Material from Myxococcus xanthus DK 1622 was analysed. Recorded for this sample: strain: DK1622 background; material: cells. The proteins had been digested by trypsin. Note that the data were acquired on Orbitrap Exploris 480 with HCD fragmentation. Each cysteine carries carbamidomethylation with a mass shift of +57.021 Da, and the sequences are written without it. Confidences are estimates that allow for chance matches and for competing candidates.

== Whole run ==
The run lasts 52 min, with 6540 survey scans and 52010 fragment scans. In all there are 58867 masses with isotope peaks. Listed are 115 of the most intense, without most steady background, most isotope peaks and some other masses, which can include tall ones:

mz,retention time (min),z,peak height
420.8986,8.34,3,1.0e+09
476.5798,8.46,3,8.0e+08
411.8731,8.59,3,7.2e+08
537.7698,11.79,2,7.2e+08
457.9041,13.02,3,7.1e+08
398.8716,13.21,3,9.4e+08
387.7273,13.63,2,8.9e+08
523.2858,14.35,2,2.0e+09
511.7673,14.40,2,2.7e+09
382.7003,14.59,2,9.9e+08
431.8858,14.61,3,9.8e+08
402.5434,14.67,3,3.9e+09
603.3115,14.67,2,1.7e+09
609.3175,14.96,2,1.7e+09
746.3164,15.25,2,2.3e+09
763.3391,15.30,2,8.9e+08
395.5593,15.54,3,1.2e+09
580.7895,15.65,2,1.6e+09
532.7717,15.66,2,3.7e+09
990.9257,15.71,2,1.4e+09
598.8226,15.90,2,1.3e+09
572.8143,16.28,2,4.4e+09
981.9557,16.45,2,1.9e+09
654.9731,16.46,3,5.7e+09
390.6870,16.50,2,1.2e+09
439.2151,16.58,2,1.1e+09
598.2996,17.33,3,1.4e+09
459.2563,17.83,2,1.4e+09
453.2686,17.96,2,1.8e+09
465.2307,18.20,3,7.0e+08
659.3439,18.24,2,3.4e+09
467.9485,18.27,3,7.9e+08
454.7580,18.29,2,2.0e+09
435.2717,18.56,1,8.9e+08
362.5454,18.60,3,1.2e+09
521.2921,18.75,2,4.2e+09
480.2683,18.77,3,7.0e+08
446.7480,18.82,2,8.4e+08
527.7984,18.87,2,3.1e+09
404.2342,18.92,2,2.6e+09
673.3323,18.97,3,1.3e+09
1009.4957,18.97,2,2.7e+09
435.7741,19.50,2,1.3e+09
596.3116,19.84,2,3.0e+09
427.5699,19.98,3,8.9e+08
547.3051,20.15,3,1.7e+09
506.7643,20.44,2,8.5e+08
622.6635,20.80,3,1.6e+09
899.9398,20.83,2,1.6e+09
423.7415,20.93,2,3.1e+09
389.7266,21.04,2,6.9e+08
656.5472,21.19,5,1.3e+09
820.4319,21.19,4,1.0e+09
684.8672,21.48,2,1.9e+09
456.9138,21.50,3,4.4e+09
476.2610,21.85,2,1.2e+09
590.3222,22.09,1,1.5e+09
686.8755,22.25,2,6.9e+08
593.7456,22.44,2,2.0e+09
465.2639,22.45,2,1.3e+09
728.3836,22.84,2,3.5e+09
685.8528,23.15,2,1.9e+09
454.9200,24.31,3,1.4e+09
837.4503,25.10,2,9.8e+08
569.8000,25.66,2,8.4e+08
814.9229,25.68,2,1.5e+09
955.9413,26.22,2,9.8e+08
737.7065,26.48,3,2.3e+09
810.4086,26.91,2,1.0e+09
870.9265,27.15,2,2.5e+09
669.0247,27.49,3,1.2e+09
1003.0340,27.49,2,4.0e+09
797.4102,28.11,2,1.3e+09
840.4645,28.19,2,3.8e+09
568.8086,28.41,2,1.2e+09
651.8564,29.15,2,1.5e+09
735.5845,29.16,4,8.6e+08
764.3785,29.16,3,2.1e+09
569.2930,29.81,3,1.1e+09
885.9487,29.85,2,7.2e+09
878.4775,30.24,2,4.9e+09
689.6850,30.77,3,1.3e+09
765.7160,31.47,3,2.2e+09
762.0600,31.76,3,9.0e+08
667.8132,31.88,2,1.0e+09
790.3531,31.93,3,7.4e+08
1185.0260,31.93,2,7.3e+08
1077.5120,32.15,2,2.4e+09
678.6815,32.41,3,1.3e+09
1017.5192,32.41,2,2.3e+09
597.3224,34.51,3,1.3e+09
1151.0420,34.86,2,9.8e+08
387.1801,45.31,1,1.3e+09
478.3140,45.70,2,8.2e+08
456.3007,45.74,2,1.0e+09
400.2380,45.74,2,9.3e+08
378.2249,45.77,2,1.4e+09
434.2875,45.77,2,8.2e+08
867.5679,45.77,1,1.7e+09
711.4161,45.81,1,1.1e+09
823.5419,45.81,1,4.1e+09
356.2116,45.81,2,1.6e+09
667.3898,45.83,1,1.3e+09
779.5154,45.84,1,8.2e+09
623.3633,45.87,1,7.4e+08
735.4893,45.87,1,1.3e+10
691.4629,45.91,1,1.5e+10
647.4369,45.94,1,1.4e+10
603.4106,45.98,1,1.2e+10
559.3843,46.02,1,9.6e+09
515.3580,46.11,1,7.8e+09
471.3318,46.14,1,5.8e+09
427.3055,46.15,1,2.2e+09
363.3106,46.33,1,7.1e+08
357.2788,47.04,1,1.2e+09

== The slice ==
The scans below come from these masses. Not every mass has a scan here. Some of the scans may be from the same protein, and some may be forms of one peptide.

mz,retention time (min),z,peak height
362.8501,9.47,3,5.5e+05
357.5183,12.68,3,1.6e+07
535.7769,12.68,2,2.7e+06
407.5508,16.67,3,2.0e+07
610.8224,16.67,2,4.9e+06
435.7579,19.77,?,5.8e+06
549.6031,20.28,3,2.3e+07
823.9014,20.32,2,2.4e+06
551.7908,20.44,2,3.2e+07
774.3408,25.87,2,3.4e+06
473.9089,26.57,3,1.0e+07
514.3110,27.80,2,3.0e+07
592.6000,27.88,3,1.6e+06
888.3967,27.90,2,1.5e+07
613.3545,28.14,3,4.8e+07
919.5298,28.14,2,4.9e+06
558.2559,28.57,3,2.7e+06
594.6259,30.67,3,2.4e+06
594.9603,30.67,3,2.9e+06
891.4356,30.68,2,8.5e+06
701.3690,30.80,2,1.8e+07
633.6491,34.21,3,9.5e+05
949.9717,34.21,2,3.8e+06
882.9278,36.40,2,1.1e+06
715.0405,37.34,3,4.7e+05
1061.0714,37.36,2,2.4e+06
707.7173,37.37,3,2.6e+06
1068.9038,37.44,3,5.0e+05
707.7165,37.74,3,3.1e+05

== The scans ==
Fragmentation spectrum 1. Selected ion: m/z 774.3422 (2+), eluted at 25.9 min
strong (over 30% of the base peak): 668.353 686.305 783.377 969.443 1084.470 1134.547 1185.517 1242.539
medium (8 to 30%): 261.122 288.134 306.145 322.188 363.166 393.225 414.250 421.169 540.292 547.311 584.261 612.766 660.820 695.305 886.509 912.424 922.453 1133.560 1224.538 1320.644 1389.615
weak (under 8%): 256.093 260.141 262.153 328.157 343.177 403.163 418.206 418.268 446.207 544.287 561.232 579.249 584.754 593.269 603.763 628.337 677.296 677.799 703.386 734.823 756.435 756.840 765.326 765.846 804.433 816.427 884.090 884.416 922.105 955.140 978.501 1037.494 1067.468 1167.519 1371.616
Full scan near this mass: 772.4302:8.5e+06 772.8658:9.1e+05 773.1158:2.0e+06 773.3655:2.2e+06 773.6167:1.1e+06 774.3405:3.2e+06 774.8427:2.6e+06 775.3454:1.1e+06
Peak annotations: 322.188 -> y(2), 393.225 -> y(3), 540.292 -> y(4), 668.353 -> y(5), 783.377 -> y(6), 912.424 -> y(7), 969.443 -> y(8), 1084.470 -> y(9), 1185.517 -> y(10), 593.269 -> y(10)++, 1242.539 -> y(11), 1389.615 -> y(12), 695.305 -> y(12)++, 306.145 -> b(3), 363.166 -> b(4), 579.249 -> b(6), 1167.519 -> y(10)-H2O, 584.261 -> y(10)-H2O++, 584.754 -> y(10)-NH3++, 1224.538 -> y(11)-H2O, 612.766 -> y(11)-H2O++, 1371.616 -> y(12)-H2O, 686.305 -> y(12)-H2O++, 288.134 -> b(3)-H2O, 446.207 -> b(5)-H2O, 561.232 -> b(6)-H2O, 765.326 -> precursor-H2O++, 421.169 -> int. FGTD
Peptide: SAFGTDGEDQFAFR [confident]
From: Polyketide synthase type I (MXAN_4529, Q1D3S6)

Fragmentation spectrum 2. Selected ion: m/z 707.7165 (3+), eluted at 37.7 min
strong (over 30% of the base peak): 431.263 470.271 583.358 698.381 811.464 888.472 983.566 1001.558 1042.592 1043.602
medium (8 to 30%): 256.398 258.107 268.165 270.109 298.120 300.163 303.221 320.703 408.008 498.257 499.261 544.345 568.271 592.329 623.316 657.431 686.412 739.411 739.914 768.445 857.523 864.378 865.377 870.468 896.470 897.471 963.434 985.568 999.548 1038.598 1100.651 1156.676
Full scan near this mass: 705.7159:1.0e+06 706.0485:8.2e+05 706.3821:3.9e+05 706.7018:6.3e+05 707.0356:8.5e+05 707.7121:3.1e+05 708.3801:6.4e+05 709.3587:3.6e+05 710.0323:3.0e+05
Peak annotations: 470.271 -> y(4), 583.358 -> y(5), 698.381 -> y(6), 811.464 -> y(7), 1038.598 -> y(10), 739.411 -> y(14)++, 897.471 -> b(9), 498.257 -> b(5)-H2O, 739.914 -> y(14)++ isotope
Peptide: SVSLEQPGVWGGLIDLPPTR [fairly confident]
From: Polyketide synthase type I (MXAN_4529, Q1D3S6)

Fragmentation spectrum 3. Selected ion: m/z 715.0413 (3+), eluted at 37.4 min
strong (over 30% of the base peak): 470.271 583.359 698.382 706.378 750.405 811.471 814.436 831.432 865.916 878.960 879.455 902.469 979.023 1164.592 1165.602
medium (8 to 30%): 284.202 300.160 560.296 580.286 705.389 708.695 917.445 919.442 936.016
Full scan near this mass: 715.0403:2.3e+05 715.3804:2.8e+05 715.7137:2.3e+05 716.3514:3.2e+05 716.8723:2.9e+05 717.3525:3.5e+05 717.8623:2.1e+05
Peak annotations: none
Peptide: no reliable match

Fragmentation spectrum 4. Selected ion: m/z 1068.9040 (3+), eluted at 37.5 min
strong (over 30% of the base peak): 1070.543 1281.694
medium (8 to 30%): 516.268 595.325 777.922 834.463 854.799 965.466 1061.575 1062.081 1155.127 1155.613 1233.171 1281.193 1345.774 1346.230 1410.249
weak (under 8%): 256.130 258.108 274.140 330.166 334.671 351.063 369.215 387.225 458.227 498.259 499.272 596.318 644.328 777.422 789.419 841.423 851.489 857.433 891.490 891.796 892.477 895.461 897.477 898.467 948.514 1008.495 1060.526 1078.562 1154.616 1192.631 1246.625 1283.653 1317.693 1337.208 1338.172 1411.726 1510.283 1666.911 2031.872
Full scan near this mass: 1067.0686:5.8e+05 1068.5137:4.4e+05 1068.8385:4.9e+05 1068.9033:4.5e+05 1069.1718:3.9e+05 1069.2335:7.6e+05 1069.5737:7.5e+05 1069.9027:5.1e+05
Compared with scan 2, the neutral mass is about 1083.56 Da heavier. The peaks in common include scan 2's b(9). Shifted by that mass, divided by the ion's charge: that scan's y(5) to 1666.911 (y(15) here), y(14)++ to 1281.193 (y(24)++ here).
Peak annotations: 777.422 -> y(14)++, 1666.911 -> y(15), 891.490 -> y(16)++, 1061.575 -> y(20)++, 1154.616 -> y(21)++, 1281.193 -> y(24)++, 274.140 -> b(3), 387.225 -> b(4), 516.268 -> b(5), 644.328 -> b(6), 897.477 -> b(9), 499.272 -> y(9)-H2O++, 256.130 -> b(3)-H2O, 369.215 -> b(4)-H2O, 498.259 -> b(5)-H2O, 1192.631 -> b(23)-H2O++, 330.166 -> int. SLE, 458.227 -> int. SLEQ, 777.922 -> y(14)++ isotope, 1062.081 -> y(20)++ isotope
Peptide: SVSLEQPGVWGGLIDLPPTRSPDEVTSVLR [fairly confident]
From: Polyketide synthase type I (MXAN_4529, Q1D3S6)

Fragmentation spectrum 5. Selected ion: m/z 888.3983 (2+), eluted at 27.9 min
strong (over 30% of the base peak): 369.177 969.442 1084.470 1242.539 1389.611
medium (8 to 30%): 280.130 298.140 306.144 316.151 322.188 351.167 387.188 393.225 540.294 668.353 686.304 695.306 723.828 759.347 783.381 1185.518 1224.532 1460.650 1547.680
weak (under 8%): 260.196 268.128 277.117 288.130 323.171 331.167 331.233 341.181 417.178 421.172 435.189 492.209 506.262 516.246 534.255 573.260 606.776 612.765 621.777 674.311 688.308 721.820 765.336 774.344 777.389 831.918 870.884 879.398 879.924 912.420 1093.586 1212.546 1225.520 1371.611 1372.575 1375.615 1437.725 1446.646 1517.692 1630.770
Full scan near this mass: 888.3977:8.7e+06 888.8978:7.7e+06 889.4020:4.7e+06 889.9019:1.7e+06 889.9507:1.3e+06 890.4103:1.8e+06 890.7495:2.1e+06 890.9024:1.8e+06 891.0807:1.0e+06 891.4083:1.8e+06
Against scan 1, the neutral mass is about 228.11 Da heavier. Shared peaks include that scan's y(6), y(7), y(8), y(9), y(10), y(11), y(12) and y(12)++. Moved by the same mass: scan 1's b(3) to 534.255 (b(5) here).
Peak annotations: 322.188 -> y(2), 393.225 -> y(3), 540.294 -> y(4), 668.353 -> y(5), 783.381 -> y(6), 912.420 -> y(7), 969.442 -> y(8), 1084.470 -> y(9), 1185.518 -> y(10), 1242.539 -> y(11), 621.777 -> y(11)++, 1389.611 -> y(12), 695.306 -> y(12)++, 1460.650 -> y(13), 1547.680 -> y(14), 774.344 -> y(14)++, 316.151 -> b(3), 387.188 -> b(4), 534.255 -> b(5), 1224.532 -> y(11)-H2O, 1225.520 -> y(11)-NH3, 612.765 -> y(11)-H2O++, 1372.575 -> y(12)-NH3, 686.304 -> y(12)-H2O++, 721.820 -> y(13)-H2O++, 765.336 -> y(14)-H2O++, 298.140 -> b(3)-H2O, 369.177 -> b(4)-H2O, 516.246 -> b(5)-H2O, 674.311 -> b(7)-H2O, 506.262 -> a(5), 879.398 -> precursor-H2O++, 306.144 -> int. SAF, 421.172 -> int. FGTD
Peptide: EVSAFGTDGEDQFAFR [confident]
From: Polyketide synthase type I (MXAN_4529, Q1D3S6)

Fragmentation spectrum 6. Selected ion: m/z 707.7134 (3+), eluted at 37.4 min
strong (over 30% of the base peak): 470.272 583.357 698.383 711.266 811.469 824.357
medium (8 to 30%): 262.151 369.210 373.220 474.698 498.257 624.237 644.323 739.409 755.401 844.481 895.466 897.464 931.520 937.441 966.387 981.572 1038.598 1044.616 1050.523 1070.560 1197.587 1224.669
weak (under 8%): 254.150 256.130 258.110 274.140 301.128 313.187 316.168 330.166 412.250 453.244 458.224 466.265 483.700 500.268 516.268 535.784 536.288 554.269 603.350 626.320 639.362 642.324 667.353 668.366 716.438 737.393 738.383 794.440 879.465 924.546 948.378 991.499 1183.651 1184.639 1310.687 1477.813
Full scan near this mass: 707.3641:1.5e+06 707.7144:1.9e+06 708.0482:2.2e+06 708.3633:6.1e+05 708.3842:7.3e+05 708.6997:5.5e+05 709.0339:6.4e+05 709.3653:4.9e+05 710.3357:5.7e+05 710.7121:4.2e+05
Same precursor as scan 2 and at about the same time. Recurring here: scan 2's b(9), y(4), y(5), y(6), y(7), y(10) and y(14)++.
Peak annotations: 373.220 -> y(3), 470.272 -> y(4), 583.357 -> y(5), 698.383 -> y(6), 811.469 -> y(7), 924.546 -> y(8), 981.572 -> y(9), 1038.598 -> y(10), 1224.669 -> y(11), 1477.813 -> y(14), 739.409 -> y(14)++, 274.140 -> b(3), 516.268 -> b(5), 644.323 -> b(6), 897.464 -> b(9), 1197.587 -> b(12), 1310.687 -> b(13), 453.244 -> y(4)-NH3, 794.440 -> y(7)-NH3, 256.130 -> b(3)-H2O, 369.210 -> b(4)-H2O, 498.257 -> b(5)-H2O, 626.320 -> b(6)-H2O, 879.465 -> b(9)-H2O, 254.150 -> int. PGV, 258.110 -> int. EQ, 301.128 -> int. WGG, 330.166 -> int. SLE, 458.224 -> int. SLEQ, 554.269 -> int. PGVWGG
Peptide: SVSLEQPGVWGGLIDLPPTR [confident]
From: Polyketide synthase type I (MXAN_4529, Q1D3S6)

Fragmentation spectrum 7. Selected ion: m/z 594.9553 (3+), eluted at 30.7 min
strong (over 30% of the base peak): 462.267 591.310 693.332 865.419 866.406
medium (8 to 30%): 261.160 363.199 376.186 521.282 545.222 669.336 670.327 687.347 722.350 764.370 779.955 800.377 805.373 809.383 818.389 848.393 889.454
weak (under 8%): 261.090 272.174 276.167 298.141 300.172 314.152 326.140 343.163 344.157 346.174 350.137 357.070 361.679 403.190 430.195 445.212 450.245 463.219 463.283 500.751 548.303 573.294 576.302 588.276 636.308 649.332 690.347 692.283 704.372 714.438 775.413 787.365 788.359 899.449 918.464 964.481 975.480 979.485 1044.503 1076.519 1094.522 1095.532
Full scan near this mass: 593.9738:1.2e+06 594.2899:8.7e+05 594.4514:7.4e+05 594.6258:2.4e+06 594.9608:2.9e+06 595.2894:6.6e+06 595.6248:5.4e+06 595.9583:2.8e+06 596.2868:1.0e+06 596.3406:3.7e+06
Peak annotations: 450.245 -> y(3), 521.282 -> y(4), 636.308 -> y(5), 693.332 -> y(6), 764.370 -> y(7), 865.419 -> y(8), 964.481 -> y(9), 1095.532 -> y(10), 344.157 -> b(3), 588.276 -> b(5), 687.347 -> b(6), 818.389 -> b(7), 848.393 -> y(8)-NH3, 326.140 -> b(3)-H2O, 669.336 -> b(6)-H2O, 670.327 -> b(6)-NH3, 800.377 -> b(7)-H2O, 899.449 -> b(8)-H2O, 346.174 -> int. TPF
Peptide: QNTPFVMVTAGDAFQR as its M+1 isotope [fairly confident]
From: Polyketide synthase type I (MXAN_4529, Q1D3S6)

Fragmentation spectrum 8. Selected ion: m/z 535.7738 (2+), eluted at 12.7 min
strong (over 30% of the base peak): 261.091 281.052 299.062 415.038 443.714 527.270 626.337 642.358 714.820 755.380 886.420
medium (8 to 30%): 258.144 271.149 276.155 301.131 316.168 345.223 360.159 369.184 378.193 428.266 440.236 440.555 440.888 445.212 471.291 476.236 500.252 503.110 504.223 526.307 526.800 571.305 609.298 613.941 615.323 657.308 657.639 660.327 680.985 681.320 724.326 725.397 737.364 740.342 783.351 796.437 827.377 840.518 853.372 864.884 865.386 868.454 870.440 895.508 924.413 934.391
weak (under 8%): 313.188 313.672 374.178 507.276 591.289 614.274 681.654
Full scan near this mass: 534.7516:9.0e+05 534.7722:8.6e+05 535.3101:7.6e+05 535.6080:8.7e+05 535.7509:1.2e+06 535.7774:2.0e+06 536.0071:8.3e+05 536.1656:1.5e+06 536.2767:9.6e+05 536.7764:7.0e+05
Peak annotations: 440.236 -> y(4), 527.270 -> y(5), 626.337 -> y(6), 313.672 -> y(6)++, 755.380 -> y(7), 378.193 -> y(7)++, 886.420 -> y(8), 443.714 -> y(8)++, 500.252 -> y(9)++, 316.168 -> b(3), 445.212 -> b(4), 737.364 -> y(7)-H2O, 369.184 -> y(7)-H2O++, 360.159 -> int. MEV, 374.178 -> int. LME
Peptide: ALMEVSGHAR [confident]
From: Polyketide synthase type I (MXAN_4529, Q1D3S6)

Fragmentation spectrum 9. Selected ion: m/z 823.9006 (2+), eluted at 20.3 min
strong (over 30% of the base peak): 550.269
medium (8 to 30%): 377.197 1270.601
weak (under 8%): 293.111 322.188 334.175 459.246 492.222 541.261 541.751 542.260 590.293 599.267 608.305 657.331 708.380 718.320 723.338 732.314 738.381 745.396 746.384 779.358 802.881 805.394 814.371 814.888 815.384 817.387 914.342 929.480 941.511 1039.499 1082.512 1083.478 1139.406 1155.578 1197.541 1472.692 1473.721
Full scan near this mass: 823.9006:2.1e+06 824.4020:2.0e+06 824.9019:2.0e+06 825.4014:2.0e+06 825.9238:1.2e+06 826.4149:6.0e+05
Peak annotations: 377.197 -> y(3), 492.222 -> y(4), 718.320 -> y(6), 550.269 -> y(9)++, 334.175 -> b(3), 929.480 -> b(8), 1155.578 -> b(10), 1270.601 -> b(11), 1472.692 -> b(13), 1082.512 -> y(9)-NH3, 541.261 -> y(9)-H2O++, 541.751 -> y(9)-NH3++, 1197.541 -> y(10)-NH3, 599.267 -> y(10)-NH3++, 814.888 -> precursor-H2O++, 815.384 -> precursor-NH3++, 723.338 -> int. PQRPED
Peptide: SFVVDPQRPEDMAR [fairly confident]
From: Polyketide synthase type I (MXAN_4529, Q1D3S6)

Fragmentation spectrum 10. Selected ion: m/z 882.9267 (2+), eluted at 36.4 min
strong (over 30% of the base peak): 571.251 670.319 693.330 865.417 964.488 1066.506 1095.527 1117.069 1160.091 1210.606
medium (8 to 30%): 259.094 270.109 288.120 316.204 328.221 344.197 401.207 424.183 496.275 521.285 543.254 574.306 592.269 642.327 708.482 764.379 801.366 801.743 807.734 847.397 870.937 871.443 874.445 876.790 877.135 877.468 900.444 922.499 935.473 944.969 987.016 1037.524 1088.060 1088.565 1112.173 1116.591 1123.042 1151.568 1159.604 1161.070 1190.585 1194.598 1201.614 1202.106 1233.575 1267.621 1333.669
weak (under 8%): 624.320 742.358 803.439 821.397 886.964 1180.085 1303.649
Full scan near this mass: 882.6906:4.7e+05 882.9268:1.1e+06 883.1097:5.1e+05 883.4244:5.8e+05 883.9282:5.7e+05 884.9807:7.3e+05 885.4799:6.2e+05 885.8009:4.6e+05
Peak annotations: 521.285 -> y(4), 693.330 -> y(6), 764.379 -> y(7), 865.417 -> y(8), 964.488 -> y(9), 1095.527 -> y(10), 1194.598 -> y(11), 424.183 -> b(4), 571.251 -> b(5), 670.319 -> b(6), 801.366 -> b(7), 543.254 -> a(5), 642.327 -> a(6), 344.197 -> int. PFV, 574.306 -> int. PFVMV
Peptide: (-17.03)-QNTPFVMVTAGDAFQR [fairly confident]
From: Polyketide synthase type I (MXAN_4529, Q1D3S6)

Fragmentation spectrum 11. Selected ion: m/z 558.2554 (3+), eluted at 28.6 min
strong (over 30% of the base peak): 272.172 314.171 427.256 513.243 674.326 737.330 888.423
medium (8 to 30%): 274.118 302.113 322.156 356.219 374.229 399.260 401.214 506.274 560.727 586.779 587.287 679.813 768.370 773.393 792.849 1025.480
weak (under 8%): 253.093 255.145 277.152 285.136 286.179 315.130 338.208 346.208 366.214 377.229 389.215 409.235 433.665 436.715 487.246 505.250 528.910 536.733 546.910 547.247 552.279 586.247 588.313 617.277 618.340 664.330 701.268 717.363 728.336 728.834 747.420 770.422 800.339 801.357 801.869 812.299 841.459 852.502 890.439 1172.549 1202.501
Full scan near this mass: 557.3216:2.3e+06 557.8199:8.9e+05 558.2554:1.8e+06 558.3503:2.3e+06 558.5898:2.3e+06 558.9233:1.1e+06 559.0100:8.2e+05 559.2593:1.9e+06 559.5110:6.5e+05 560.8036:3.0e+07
Peak annotations: 272.172 -> y(2), 401.214 -> y(3), 674.326 -> y(5), 773.393 -> y(6), 888.423 -> y(7), 1025.480 -> y(8), 513.243 -> y(8)++, 1172.549 -> y(9), 586.779 -> y(9)++, 679.813 -> y(10)++, 737.330 -> y(11)++, 801.357 -> y(12)++, 315.130 -> b(3), 255.145 -> y(2)-NH3, 792.849 -> y(12)-NH3++, 253.093 -> int. HD, 274.118 -> int. SW, 285.136 -> int. FH, 302.113 -> int. DW
Peptide: AQDWFHDVSWEPR [confident]
From: Polyketide synthase type I (MXAN_4529, Q1D3S6)

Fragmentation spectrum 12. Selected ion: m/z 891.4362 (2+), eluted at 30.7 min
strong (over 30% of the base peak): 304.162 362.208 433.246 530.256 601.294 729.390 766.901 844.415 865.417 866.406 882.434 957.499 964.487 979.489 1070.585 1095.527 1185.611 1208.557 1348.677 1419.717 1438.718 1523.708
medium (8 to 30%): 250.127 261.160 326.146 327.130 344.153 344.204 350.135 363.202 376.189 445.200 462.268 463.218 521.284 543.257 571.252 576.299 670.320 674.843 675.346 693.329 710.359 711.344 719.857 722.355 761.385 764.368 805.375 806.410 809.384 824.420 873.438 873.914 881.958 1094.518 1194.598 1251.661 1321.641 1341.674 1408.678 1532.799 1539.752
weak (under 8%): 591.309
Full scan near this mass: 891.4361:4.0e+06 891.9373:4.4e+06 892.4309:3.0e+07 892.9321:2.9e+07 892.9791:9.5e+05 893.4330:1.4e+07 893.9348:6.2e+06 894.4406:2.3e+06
Against scan 10, the neutral mass is about 17.02 Da heavier. Shared peaks include that scan's y(4), y(6), y(7), y(8), y(9), y(10) and y(11).
Peak annotations: 521.284 -> y(4), 693.329 -> y(6), 764.368 -> y(7), 865.417 -> y(8), 964.487 -> y(9), 1095.527 -> y(10), 1194.598 -> y(11), 1341.674 -> y(12), 1438.718 -> y(13), 719.857 -> y(13)++, 1539.752 -> y(14), 344.153 -> b(3), 711.344 -> y(13)-NH3++, 761.385 -> y(14)-H2O++, 326.146 -> b(3)-H2O, 327.130 -> b(3)-NH3, 571.252 -> b(5)-NH3, 670.320 -> b(6)-NH3, 882.434 -> precursor-H2O++
Peptide: QNTPFVMVTAGDAFQR [confident]
From: Polyketide synthase type I (MXAN_4529, Q1D3S6)
Probably co-isolated: IFDSLNDLGSMEVSTR/2 at m/z 892.43, with 261.160 -> b(2), 363.202 -> y(3), 376.189 -> b(3), 462.268 -> y(4), 463.218 -> b(4), 591.309 -> y(5), 722.355 -> y(6), 805.375 -> b(7), 809.384 -> y(7), 866.406 -> y(8), 979.489 -> y(9), 1094.518 -> y(10), 1208.557 -> y(11), 1321.641 -> y(12), 1408.678 -> y(13), 1523.708 -> y(14)

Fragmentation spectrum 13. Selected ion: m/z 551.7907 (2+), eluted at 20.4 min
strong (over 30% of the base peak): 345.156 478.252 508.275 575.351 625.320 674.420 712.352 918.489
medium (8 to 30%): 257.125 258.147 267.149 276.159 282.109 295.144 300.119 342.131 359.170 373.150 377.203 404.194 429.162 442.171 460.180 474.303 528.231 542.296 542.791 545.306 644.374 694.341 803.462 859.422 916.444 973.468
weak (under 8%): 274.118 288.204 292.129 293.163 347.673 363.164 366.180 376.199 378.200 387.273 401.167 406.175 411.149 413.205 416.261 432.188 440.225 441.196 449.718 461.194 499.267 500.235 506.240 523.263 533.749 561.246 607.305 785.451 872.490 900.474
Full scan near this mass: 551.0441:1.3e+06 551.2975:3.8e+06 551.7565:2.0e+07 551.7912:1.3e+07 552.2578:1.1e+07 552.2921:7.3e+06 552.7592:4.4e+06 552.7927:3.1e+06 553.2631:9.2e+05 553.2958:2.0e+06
Peak annotations: 288.204 -> y(2), 387.273 -> y(3), 474.303 -> y(4), 575.351 -> y(5), 674.420 -> y(6), 803.462 -> y(7), 918.489 -> y(8), 508.275 -> y(9)++, 300.119 -> b(3), 429.162 -> b(4), 528.231 -> b(5), 785.451 -> y(7)-H2O, 900.474 -> y(8)-H2O, 499.267 -> y(9)-H2O++, 282.109 -> b(3)-H2O, 411.149 -> b(4)-H2O, 401.167 -> a(4), 500.235 -> a(5), 342.131 -> int. PDE, 441.196 -> int. PDEV
Peptide: SPDEVTSVLR [confident]
From: Polyketide synthase type I (MXAN_4529, Q1D3S6)
Probably co-isolated: EGGFSFTTEK/2 at m/z 551.76, with 377.203 -> y(3), 478.252 -> y(4), 625.320 -> y(5), 712.352 -> y(6), 859.422 -> y(7), 916.444 -> y(8), 973.468 -> y(9)

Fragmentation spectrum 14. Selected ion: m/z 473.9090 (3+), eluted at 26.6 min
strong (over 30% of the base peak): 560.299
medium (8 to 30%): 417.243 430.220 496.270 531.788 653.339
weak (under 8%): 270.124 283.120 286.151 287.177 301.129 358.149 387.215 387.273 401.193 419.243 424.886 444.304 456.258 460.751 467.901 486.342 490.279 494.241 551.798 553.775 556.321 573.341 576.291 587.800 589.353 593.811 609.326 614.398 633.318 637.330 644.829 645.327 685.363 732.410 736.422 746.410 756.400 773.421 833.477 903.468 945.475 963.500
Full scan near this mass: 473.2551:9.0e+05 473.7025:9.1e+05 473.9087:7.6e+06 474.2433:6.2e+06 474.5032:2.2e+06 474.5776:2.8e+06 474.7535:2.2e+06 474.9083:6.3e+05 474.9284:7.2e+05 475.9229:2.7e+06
Peak annotations: 444.304 -> y(3), 573.341 -> y(4), 287.177 -> y(4)++, 773.421 -> y(6), 387.215 -> y(6)++, 460.751 -> y(7)++, 496.270 -> y(8)++, 531.788 -> y(9)++, 560.299 -> y(10)++, 653.339 -> y(11)++, 301.129 -> b(3), 358.149 -> b(4), 556.321 -> y(4)-NH3, 685.363 -> y(5)-NH3, 756.400 -> y(6)-NH3, 903.468 -> y(7)-NH3, 644.829 -> y(11)-NH3++, 283.120 -> b(3)-H2O, 467.901 -> precursor-H2O+++, 645.327 -> y(11)-NH3++ isotope
Peptide: GGWGAAFAEELRR [confident]
From: Polyketide synthase type I (MXAN_4529, Q1D3S6)

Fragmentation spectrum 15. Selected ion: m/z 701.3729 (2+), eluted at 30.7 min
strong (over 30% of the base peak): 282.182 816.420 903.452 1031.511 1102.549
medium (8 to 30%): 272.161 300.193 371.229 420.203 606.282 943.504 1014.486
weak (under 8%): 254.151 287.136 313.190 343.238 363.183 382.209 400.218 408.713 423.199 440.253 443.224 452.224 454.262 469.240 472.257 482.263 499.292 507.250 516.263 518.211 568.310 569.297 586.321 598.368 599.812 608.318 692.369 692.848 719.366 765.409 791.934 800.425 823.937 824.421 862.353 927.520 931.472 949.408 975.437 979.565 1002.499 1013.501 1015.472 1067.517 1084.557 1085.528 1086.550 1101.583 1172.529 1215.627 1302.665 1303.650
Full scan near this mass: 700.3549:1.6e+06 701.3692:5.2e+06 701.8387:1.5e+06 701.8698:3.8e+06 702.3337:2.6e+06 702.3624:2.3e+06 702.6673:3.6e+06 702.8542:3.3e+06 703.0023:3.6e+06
Peak annotations: 363.183 -> y(3), 420.203 -> y(4), 606.282 -> y(5), 719.366 -> y(6), 816.420 -> y(7), 408.713 -> y(7)++, 903.452 -> y(8), 1031.511 -> y(9), 516.263 -> y(9)++, 1102.549 -> y(10), 1215.627 -> y(11), 608.318 -> y(11)++, 1302.665 -> y(12), 300.193 -> b(3), 371.229 -> b(4), 499.292 -> b(5), 586.321 -> b(6), 443.224 -> y(8)-H2O++, 1013.501 -> y(9)-H2O, 1014.486 -> y(9)-NH3, 507.250 -> y(9)-H2O++, 1085.528 -> y(10)-NH3, 599.812 -> y(11)-NH3++, 282.182 -> b(3)-H2O, 482.263 -> b(5)-NH3, 568.310 -> b(6)-H2O, 569.297 -> b(6)-NH3, 692.369 -> precursor-H2O++, 254.151 -> int. SLA-H2O, 272.161 -> int. SLA, 287.136 -> int. AQS, 313.190 -> int. LAQ, 400.218 -> int. SLAQ
Peptide: VSLAQSPLWGMGR [fairly confident]
From: Polyketide synthase type I (MXAN_4529, Q1D3S6)
Probably co-isolated: SLVVAMSDPLNVR/2 at m/z 700.88, with 598.368 -> y(5), 800.425 -> y(7), 931.472 -> y(8), 1002.499 -> y(9)

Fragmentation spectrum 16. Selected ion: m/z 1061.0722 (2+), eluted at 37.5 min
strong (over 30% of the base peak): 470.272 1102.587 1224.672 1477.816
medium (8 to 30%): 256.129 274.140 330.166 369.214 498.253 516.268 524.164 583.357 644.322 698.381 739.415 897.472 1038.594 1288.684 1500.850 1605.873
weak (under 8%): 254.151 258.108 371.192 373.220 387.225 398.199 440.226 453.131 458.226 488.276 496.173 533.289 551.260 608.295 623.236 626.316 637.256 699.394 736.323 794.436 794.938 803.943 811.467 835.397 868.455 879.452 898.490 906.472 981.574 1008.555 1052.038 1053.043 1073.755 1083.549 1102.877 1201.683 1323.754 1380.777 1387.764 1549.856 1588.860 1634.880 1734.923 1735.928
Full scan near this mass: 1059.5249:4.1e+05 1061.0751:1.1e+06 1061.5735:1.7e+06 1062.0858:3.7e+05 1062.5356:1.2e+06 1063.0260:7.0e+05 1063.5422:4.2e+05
The same neutral mass as scan 2, at another charge and at about the same time. The peaks in common include that scan's b(9), y(4), y(5), y(6), y(7), y(10) and y(14)++.
Peak annotations: 373.220 -> y(3), 470.272 -> y(4), 583.357 -> y(5), 698.381 -> y(6), 811.467 -> y(7), 981.574 -> y(9), 1038.594 -> y(10), 1224.672 -> y(11), 1323.754 -> y(12), 1380.777 -> y(13), 1477.816 -> y(14), 739.415 -> y(14)++, 1605.873 -> y(15), 1734.923 -> y(16), 274.140 -> b(3), 387.225 -> b(4), 516.268 -> b(5), 644.322 -> b(6), 897.472 -> b(9), 1083.549 -> b(10), 794.436 -> y(7)-NH3, 1588.860 -> y(15)-NH3, 794.938 -> y(15)-NH3++, 1008.555 -> y(19)-H2O++, 256.129 -> b(3)-H2O, 369.214 -> b(4)-H2O, 498.253 -> b(5)-H2O, 626.316 -> b(6)-H2O, 879.452 -> b(9)-H2O, 488.276 -> a(5), 254.151 -> int. PGV, 258.108 -> int. EQ, 330.166 -> int. SLE, 371.192 -> int. LEQ, 458.226 -> int. SLEQ, 1735.928 -> y(16) isotope
Peptide: SVSLEQPGVWGGLIDLPPTR [confident]
From: Polyketide synthase type I (MXAN_4529, Q1D3S6)

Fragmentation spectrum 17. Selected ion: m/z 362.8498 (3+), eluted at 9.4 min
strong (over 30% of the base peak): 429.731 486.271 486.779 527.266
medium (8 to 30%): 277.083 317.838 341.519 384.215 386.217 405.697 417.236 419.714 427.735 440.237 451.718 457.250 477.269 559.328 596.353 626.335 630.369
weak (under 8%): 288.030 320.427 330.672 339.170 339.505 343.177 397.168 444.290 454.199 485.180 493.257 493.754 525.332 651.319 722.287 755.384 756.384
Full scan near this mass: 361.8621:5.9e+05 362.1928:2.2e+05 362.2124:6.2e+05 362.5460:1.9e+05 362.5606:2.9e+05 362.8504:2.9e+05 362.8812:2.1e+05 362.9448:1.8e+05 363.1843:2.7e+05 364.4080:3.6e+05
Compared with scan 8, this peptide measures about 15.99 Da heavier. Shared peaks include scan 8's y(4), y(5), y(6) and y(7). Shifted by that mass, divided by the ion's charge: scan 8's y(8)++ to 451.718.
Peak annotations: 440.237 -> y(4), 527.266 -> y(5), 626.335 -> y(6), 755.384 -> y(7), 451.718 -> y(8)++, 339.170 -> y(9)+++, 419.714 -> y(8)-CH4SO++, 341.519 -> precursor-CH4SO+++, 339.505 -> y(9)+++ isotope
Peptide: ALM(+15.99)EVSGHAR [fairly confident]
From: Polyketide synthase type I (MXAN_4529, Q1D3S6)

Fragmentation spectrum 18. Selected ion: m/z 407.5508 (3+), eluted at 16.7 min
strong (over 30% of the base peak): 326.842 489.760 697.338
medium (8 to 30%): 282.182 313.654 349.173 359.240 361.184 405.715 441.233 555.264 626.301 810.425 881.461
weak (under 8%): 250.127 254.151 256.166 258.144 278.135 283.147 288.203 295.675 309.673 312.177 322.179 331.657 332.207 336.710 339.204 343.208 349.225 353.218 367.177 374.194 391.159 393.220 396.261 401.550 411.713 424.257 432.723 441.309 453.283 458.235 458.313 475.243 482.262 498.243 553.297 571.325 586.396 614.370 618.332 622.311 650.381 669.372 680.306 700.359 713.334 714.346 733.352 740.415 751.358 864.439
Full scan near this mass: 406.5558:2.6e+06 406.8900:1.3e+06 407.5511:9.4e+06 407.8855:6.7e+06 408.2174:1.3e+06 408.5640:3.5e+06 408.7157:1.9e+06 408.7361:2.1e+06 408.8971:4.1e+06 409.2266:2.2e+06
Peak annotations: 361.184 -> y(3), 498.243 -> y(4), 555.264 -> y(5), 278.135 -> y(5)++, 626.301 -> y(6), 313.654 -> y(6)++, 697.338 -> y(7), 349.173 -> y(7)++, 810.425 -> y(8), 405.715 -> y(8)++, 881.461 -> y(9), 441.233 -> y(9)++, 489.760 -> y(10)++, 326.842 -> y(10)+++, 680.306 -> y(7)-NH3, 864.439 -> y(9)-NH3, 432.723 -> y(9)-NH3++, 322.179 -> b(3)-H2O, 401.550 -> precursor-H2O+++, 256.166 -> int. ALA, 282.182 -> int. LPA, 353.218 -> int. PALA, 424.257 -> int. PALAA
Peptide: ELPALAAGHEGR [confident]
From: Polyketide synthase type I (MXAN_4529, Q1D3S6)

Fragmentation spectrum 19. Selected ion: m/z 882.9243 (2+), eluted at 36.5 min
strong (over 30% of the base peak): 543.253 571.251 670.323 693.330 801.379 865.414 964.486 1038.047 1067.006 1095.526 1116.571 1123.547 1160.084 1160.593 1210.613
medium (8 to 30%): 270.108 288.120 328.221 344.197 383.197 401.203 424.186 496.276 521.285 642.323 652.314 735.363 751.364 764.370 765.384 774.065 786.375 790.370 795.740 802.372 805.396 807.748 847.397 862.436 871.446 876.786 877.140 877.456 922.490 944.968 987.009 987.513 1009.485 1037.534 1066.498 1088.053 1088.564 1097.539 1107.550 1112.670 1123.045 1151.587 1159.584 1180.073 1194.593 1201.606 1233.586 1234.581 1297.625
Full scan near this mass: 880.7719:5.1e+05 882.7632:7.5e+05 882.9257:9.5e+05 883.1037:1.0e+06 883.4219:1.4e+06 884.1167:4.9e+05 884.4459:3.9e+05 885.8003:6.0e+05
The same precursor as scan 10 and at about the same time. Shared peaks include scan 10's b(6), y(4), y(6), y(7), y(8), y(9), y(10) and y(11).
Peak annotations: 521.285 -> y(4), 693.330 -> y(6), 764.370 -> y(7), 865.414 -> y(8), 964.486 -> y(9), 1095.526 -> y(10), 1194.593 -> y(11), 424.186 -> b(4), 571.251 -> b(5), 670.323 -> b(6), 847.397 -> y(8)-H2O, 652.314 -> b(6)-H2O, 543.253 -> a(5), 642.323 -> a(6), 344.197 -> int. PFV
Peptide: (-17.03)-QNTPFVMVTAGDAFQR [confident]
From: Polyketide synthase type I (MXAN_4529, Q1D3S6)

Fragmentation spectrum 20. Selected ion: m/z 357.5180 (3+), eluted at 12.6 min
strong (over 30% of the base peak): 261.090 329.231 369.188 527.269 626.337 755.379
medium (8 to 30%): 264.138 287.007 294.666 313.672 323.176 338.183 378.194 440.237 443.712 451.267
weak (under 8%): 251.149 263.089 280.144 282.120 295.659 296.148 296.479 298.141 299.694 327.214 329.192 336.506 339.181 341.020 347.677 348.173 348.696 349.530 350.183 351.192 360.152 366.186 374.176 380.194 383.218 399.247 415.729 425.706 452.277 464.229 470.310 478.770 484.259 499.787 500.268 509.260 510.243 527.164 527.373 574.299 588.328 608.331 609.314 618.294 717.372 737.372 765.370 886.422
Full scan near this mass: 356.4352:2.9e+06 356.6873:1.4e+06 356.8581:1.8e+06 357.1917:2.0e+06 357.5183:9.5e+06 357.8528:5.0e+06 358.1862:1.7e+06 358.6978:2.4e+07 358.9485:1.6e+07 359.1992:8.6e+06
The same neutral mass as scan 8, at another charge and at about the same time. Recurring here: scan 8's y(4), y(5), y(6), y(6)++, y(7), y(7)++, y(8) and y(8)++.
Peak annotations: 383.218 -> y(3), 440.237 -> y(4), 527.269 -> y(5), 264.138 -> y(5)++, 626.337 -> y(6), 313.672 -> y(6)++, 755.379 -> y(7), 378.194 -> y(7)++, 886.422 -> y(8), 443.712 -> y(8)++, 366.186 -> y(3)-NH3, 509.260 -> y(5)-H2O, 510.243 -> y(5)-NH3, 608.331 -> y(6)-H2O, 609.314 -> y(6)-NH3, 737.372 -> y(7)-H2O, 369.188 -> y(7)-H2O++, 261.090 -> int. ME, 282.120 -> int. SGH, 374.176 -> int. LME
Peptide: ALMEVSGHAR [confident]
From: Polyketide synthase type I (MXAN_4529, Q1D3S6)

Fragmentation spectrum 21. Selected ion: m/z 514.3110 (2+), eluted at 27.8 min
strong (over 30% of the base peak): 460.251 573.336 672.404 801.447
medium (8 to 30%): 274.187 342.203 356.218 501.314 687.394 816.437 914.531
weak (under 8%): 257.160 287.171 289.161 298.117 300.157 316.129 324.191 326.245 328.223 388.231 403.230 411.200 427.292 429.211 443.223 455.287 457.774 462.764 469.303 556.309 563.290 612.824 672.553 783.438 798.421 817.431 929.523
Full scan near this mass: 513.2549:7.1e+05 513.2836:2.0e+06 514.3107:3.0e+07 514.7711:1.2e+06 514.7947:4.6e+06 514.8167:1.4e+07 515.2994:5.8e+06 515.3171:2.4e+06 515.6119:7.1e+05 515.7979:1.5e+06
Peak annotations: 274.187 -> y(2), 403.230 -> y(3), 460.251 -> y(4), 573.336 -> y(5), 287.171 -> y(5)++, 672.404 -> y(6), 801.447 -> y(7), 914.531 -> y(8), 356.218 -> b(3), 455.287 -> b(4), 257.160 -> y(2)-NH3, 443.223 -> y(4)-NH3, 556.309 -> y(5)-NH3, 783.438 -> y(7)-H2O, 328.223 -> a(3), 427.292 -> a(4), 300.157 -> int. LGE
Peptide: LLEVLGEVR [confident]
From: Polyketide synthase type I (MXAN_4529, Q1D3S6)
Probably co-isolated: VLEWIVNR/2 at m/z 514.80, with 289.161 -> y(2), 342.203 -> b(3), 388.231 -> y(3), 501.314 -> y(4), 687.394 -> y(5), 816.437 -> y(6), 929.523 -> y(7)

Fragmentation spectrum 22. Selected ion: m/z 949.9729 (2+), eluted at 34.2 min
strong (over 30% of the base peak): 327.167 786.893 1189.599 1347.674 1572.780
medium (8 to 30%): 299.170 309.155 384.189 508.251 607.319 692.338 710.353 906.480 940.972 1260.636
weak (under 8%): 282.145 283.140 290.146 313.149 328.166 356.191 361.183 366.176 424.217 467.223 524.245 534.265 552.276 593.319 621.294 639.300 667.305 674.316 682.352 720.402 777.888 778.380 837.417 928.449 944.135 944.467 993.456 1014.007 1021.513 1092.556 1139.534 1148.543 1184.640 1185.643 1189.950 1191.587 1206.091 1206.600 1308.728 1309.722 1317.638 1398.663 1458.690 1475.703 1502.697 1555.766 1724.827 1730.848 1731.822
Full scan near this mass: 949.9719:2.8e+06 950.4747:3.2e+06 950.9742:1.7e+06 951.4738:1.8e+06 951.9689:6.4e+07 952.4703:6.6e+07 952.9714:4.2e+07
Peak annotations: 290.146 -> y(2), 361.183 -> y(3), 508.251 -> y(4), 607.319 -> y(5), 720.402 -> y(6), 906.480 -> y(7), 1021.513 -> y(8), 1092.556 -> y(9), 1189.599 -> y(10), 1260.636 -> y(11), 1347.674 -> y(12), 1572.780 -> y(14), 786.893 -> y(14)++, 837.417 -> y(15)++, 1730.848 -> y(16), 327.167 -> b(4), 424.217 -> b(5), 552.276 -> b(6), 710.353 -> b(8), 993.456 -> b(11), 1724.827 -> b(17), 1458.690 -> y(13)-NH3, 1555.766 -> y(14)-NH3, 777.888 -> y(14)-H2O++, 778.380 -> y(14)-NH3++, 309.155 -> b(4)-H2O, 534.265 -> b(6)-H2O, 621.294 -> b(7)-H2O, 692.338 -> b(8)-H2O, 299.170 -> a(4), 682.352 -> a(8), 940.972 -> precursor-H2O++, 313.149 -> int. PQS, 384.189 -> int. GTPQ
Peptide: PAGTPQSAPADWLVFADR [confident]
From: Polyketide synthase type I (MXAN_4529, Q1D3S6)

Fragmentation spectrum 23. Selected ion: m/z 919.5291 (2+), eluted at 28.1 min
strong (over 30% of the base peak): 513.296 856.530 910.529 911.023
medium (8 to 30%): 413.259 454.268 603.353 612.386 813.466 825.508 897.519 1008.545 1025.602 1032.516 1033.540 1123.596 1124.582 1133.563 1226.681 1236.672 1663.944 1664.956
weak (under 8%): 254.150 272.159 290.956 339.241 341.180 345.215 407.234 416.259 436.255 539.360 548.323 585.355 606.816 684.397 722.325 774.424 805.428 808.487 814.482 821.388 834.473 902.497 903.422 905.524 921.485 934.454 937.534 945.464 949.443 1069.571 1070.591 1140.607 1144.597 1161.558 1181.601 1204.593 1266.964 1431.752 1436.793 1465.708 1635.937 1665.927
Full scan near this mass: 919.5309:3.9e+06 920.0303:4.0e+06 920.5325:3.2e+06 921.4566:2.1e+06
Peak annotations: 416.259 -> y(4), 612.386 -> y(6), 825.508 -> y(8), 1025.602 -> y(10), 513.296 -> y(10)++, 1140.607 -> y(11), 834.473 -> y(16)++, 272.159 -> b(3), 585.355 -> b(6), 813.466 -> b(8), 1070.591 -> b(11), 1226.681 -> b(12), 1663.944 -> b(17), 808.487 -> y(8)-NH3, 937.534 -> y(9)-NH3, 1008.545 -> y(10)-NH3, 1123.596 -> y(11)-NH3, 1236.672 -> y(12)-NH3, 1436.793 -> y(14)-NH3, 254.150 -> b(3)-H2O, 454.268 -> b(5)-H2O, 1635.937 -> a(17), 910.529 -> precursor-H2O++, 911.023 -> precursor-NH3++, 1664.956 -> b(17) isotope
Peptide: LGTLSLLDAEGRPVAVAR [confident]
From: Polyketide synthase type I (MXAN_4529, Q1D3S6)

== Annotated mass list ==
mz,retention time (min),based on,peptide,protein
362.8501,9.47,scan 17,ALM(+15.99)EVSGHAR,Polyketide synthase type I (Q1D3S6)
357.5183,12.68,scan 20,ALMEVSGHAR,Polyketide synthase type I (Q1D3S6)
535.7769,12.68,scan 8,ALMEVSGHAR,Polyketide synthase type I (Q1D3S6)
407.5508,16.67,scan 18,ELPALAAGHEGR,Polyketide synthase type I (Q1D3S6)
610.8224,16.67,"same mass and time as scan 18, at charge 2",ELPALAAGHEGR,Polyketide synthase type I (Q1D3S6)
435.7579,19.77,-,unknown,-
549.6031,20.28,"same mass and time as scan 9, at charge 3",SFVVDPQRPEDMAR,Polyketide synthase type I (Q1D3S6)
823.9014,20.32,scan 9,SFVVDPQRPEDMAR,Polyketide synthase type I (Q1D3S6)
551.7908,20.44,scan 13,SPDEVTSVLR,Polyketide synthase type I (Q1D3S6)
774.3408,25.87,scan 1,SAFGTDGEDQFAFR,Polyketide synthase type I (Q1D3S6)
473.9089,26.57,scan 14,GGWGAAFAEELRR,Polyketide synthase type I (Q1D3S6)
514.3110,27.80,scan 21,LLEVLGEVR,Polyketide synthase type I (Q1D3S6)
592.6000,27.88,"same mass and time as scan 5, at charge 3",EVSAFGTDGEDQFAFR,Polyketide synthase type I (Q1D3S6)
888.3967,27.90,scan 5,EVSAFGTDGEDQFAFR,Polyketide synthase type I (Q1D3S6)
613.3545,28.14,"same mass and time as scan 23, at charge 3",LGTLSLLDAEGRPVAVAR,Polyketide synthase type I (Q1D3S6)
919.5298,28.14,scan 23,LGTLSLLDAEGRPVAVAR,Polyketide synthase type I (Q1D3S6)
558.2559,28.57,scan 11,AQDWFHDVSWEPR,Polyketide synthase type I (Q1D3S6)
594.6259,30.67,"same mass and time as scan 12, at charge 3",QNTPFVMVTAGDAFQR,Polyketide synthase type I (Q1D3S6)
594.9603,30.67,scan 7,QNTPFVMVTAGDAFQR as its M+1 isotope,Polyketide synthase type I (Q1D3S6)
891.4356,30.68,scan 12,QNTPFVMVTAGDAFQR,Polyketide synthase type I (Q1D3S6)
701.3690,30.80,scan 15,VSLAQSPLWGMGR,Polyketide synthase type I (Q1D3S6)
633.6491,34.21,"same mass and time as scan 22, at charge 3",PAGTPQSAPADWLVFADR,Polyketide synthase type I (Q1D3S6)
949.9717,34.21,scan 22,PAGTPQSAPADWLVFADR,Polyketide synthase type I (Q1D3S6)
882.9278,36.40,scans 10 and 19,(-17.03)-QNTPFVMVTAGDAFQR,Polyketide synthase type I (Q1D3S6)
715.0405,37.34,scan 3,unknown,-
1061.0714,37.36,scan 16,SVSLEQPGVWGGLIDLPPTR,Polyketide synthase type I (Q1D3S6)
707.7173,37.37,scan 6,SVSLEQPGVWGGLIDLPPTR,Polyketide synthase type I (Q1D3S6)
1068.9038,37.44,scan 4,SVSLEQPGVWGGLIDLPPTRSPDEVTSVLR,Polyketide synthase type I (Q1D3S6)
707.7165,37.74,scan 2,SVSLEQPGVWGGLIDLPPTR,Polyketide synthase type I (Q1D3S6)

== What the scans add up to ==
- Scans 1, 2, 4, 5, 6, 7, 8, 9, 10, 11, 12, 13, 14, 15, 16, 17, 18, 19, 20, 21, 22 and 23: 15 peptides of Polyketide synthase type I (MXAN_4529, Q1D3S6). These scans cover residues 1181-1198, 1210-1278, 1283-1296, 1300-1311, 1341-1350 and 1368-1426 of its 1862 residues.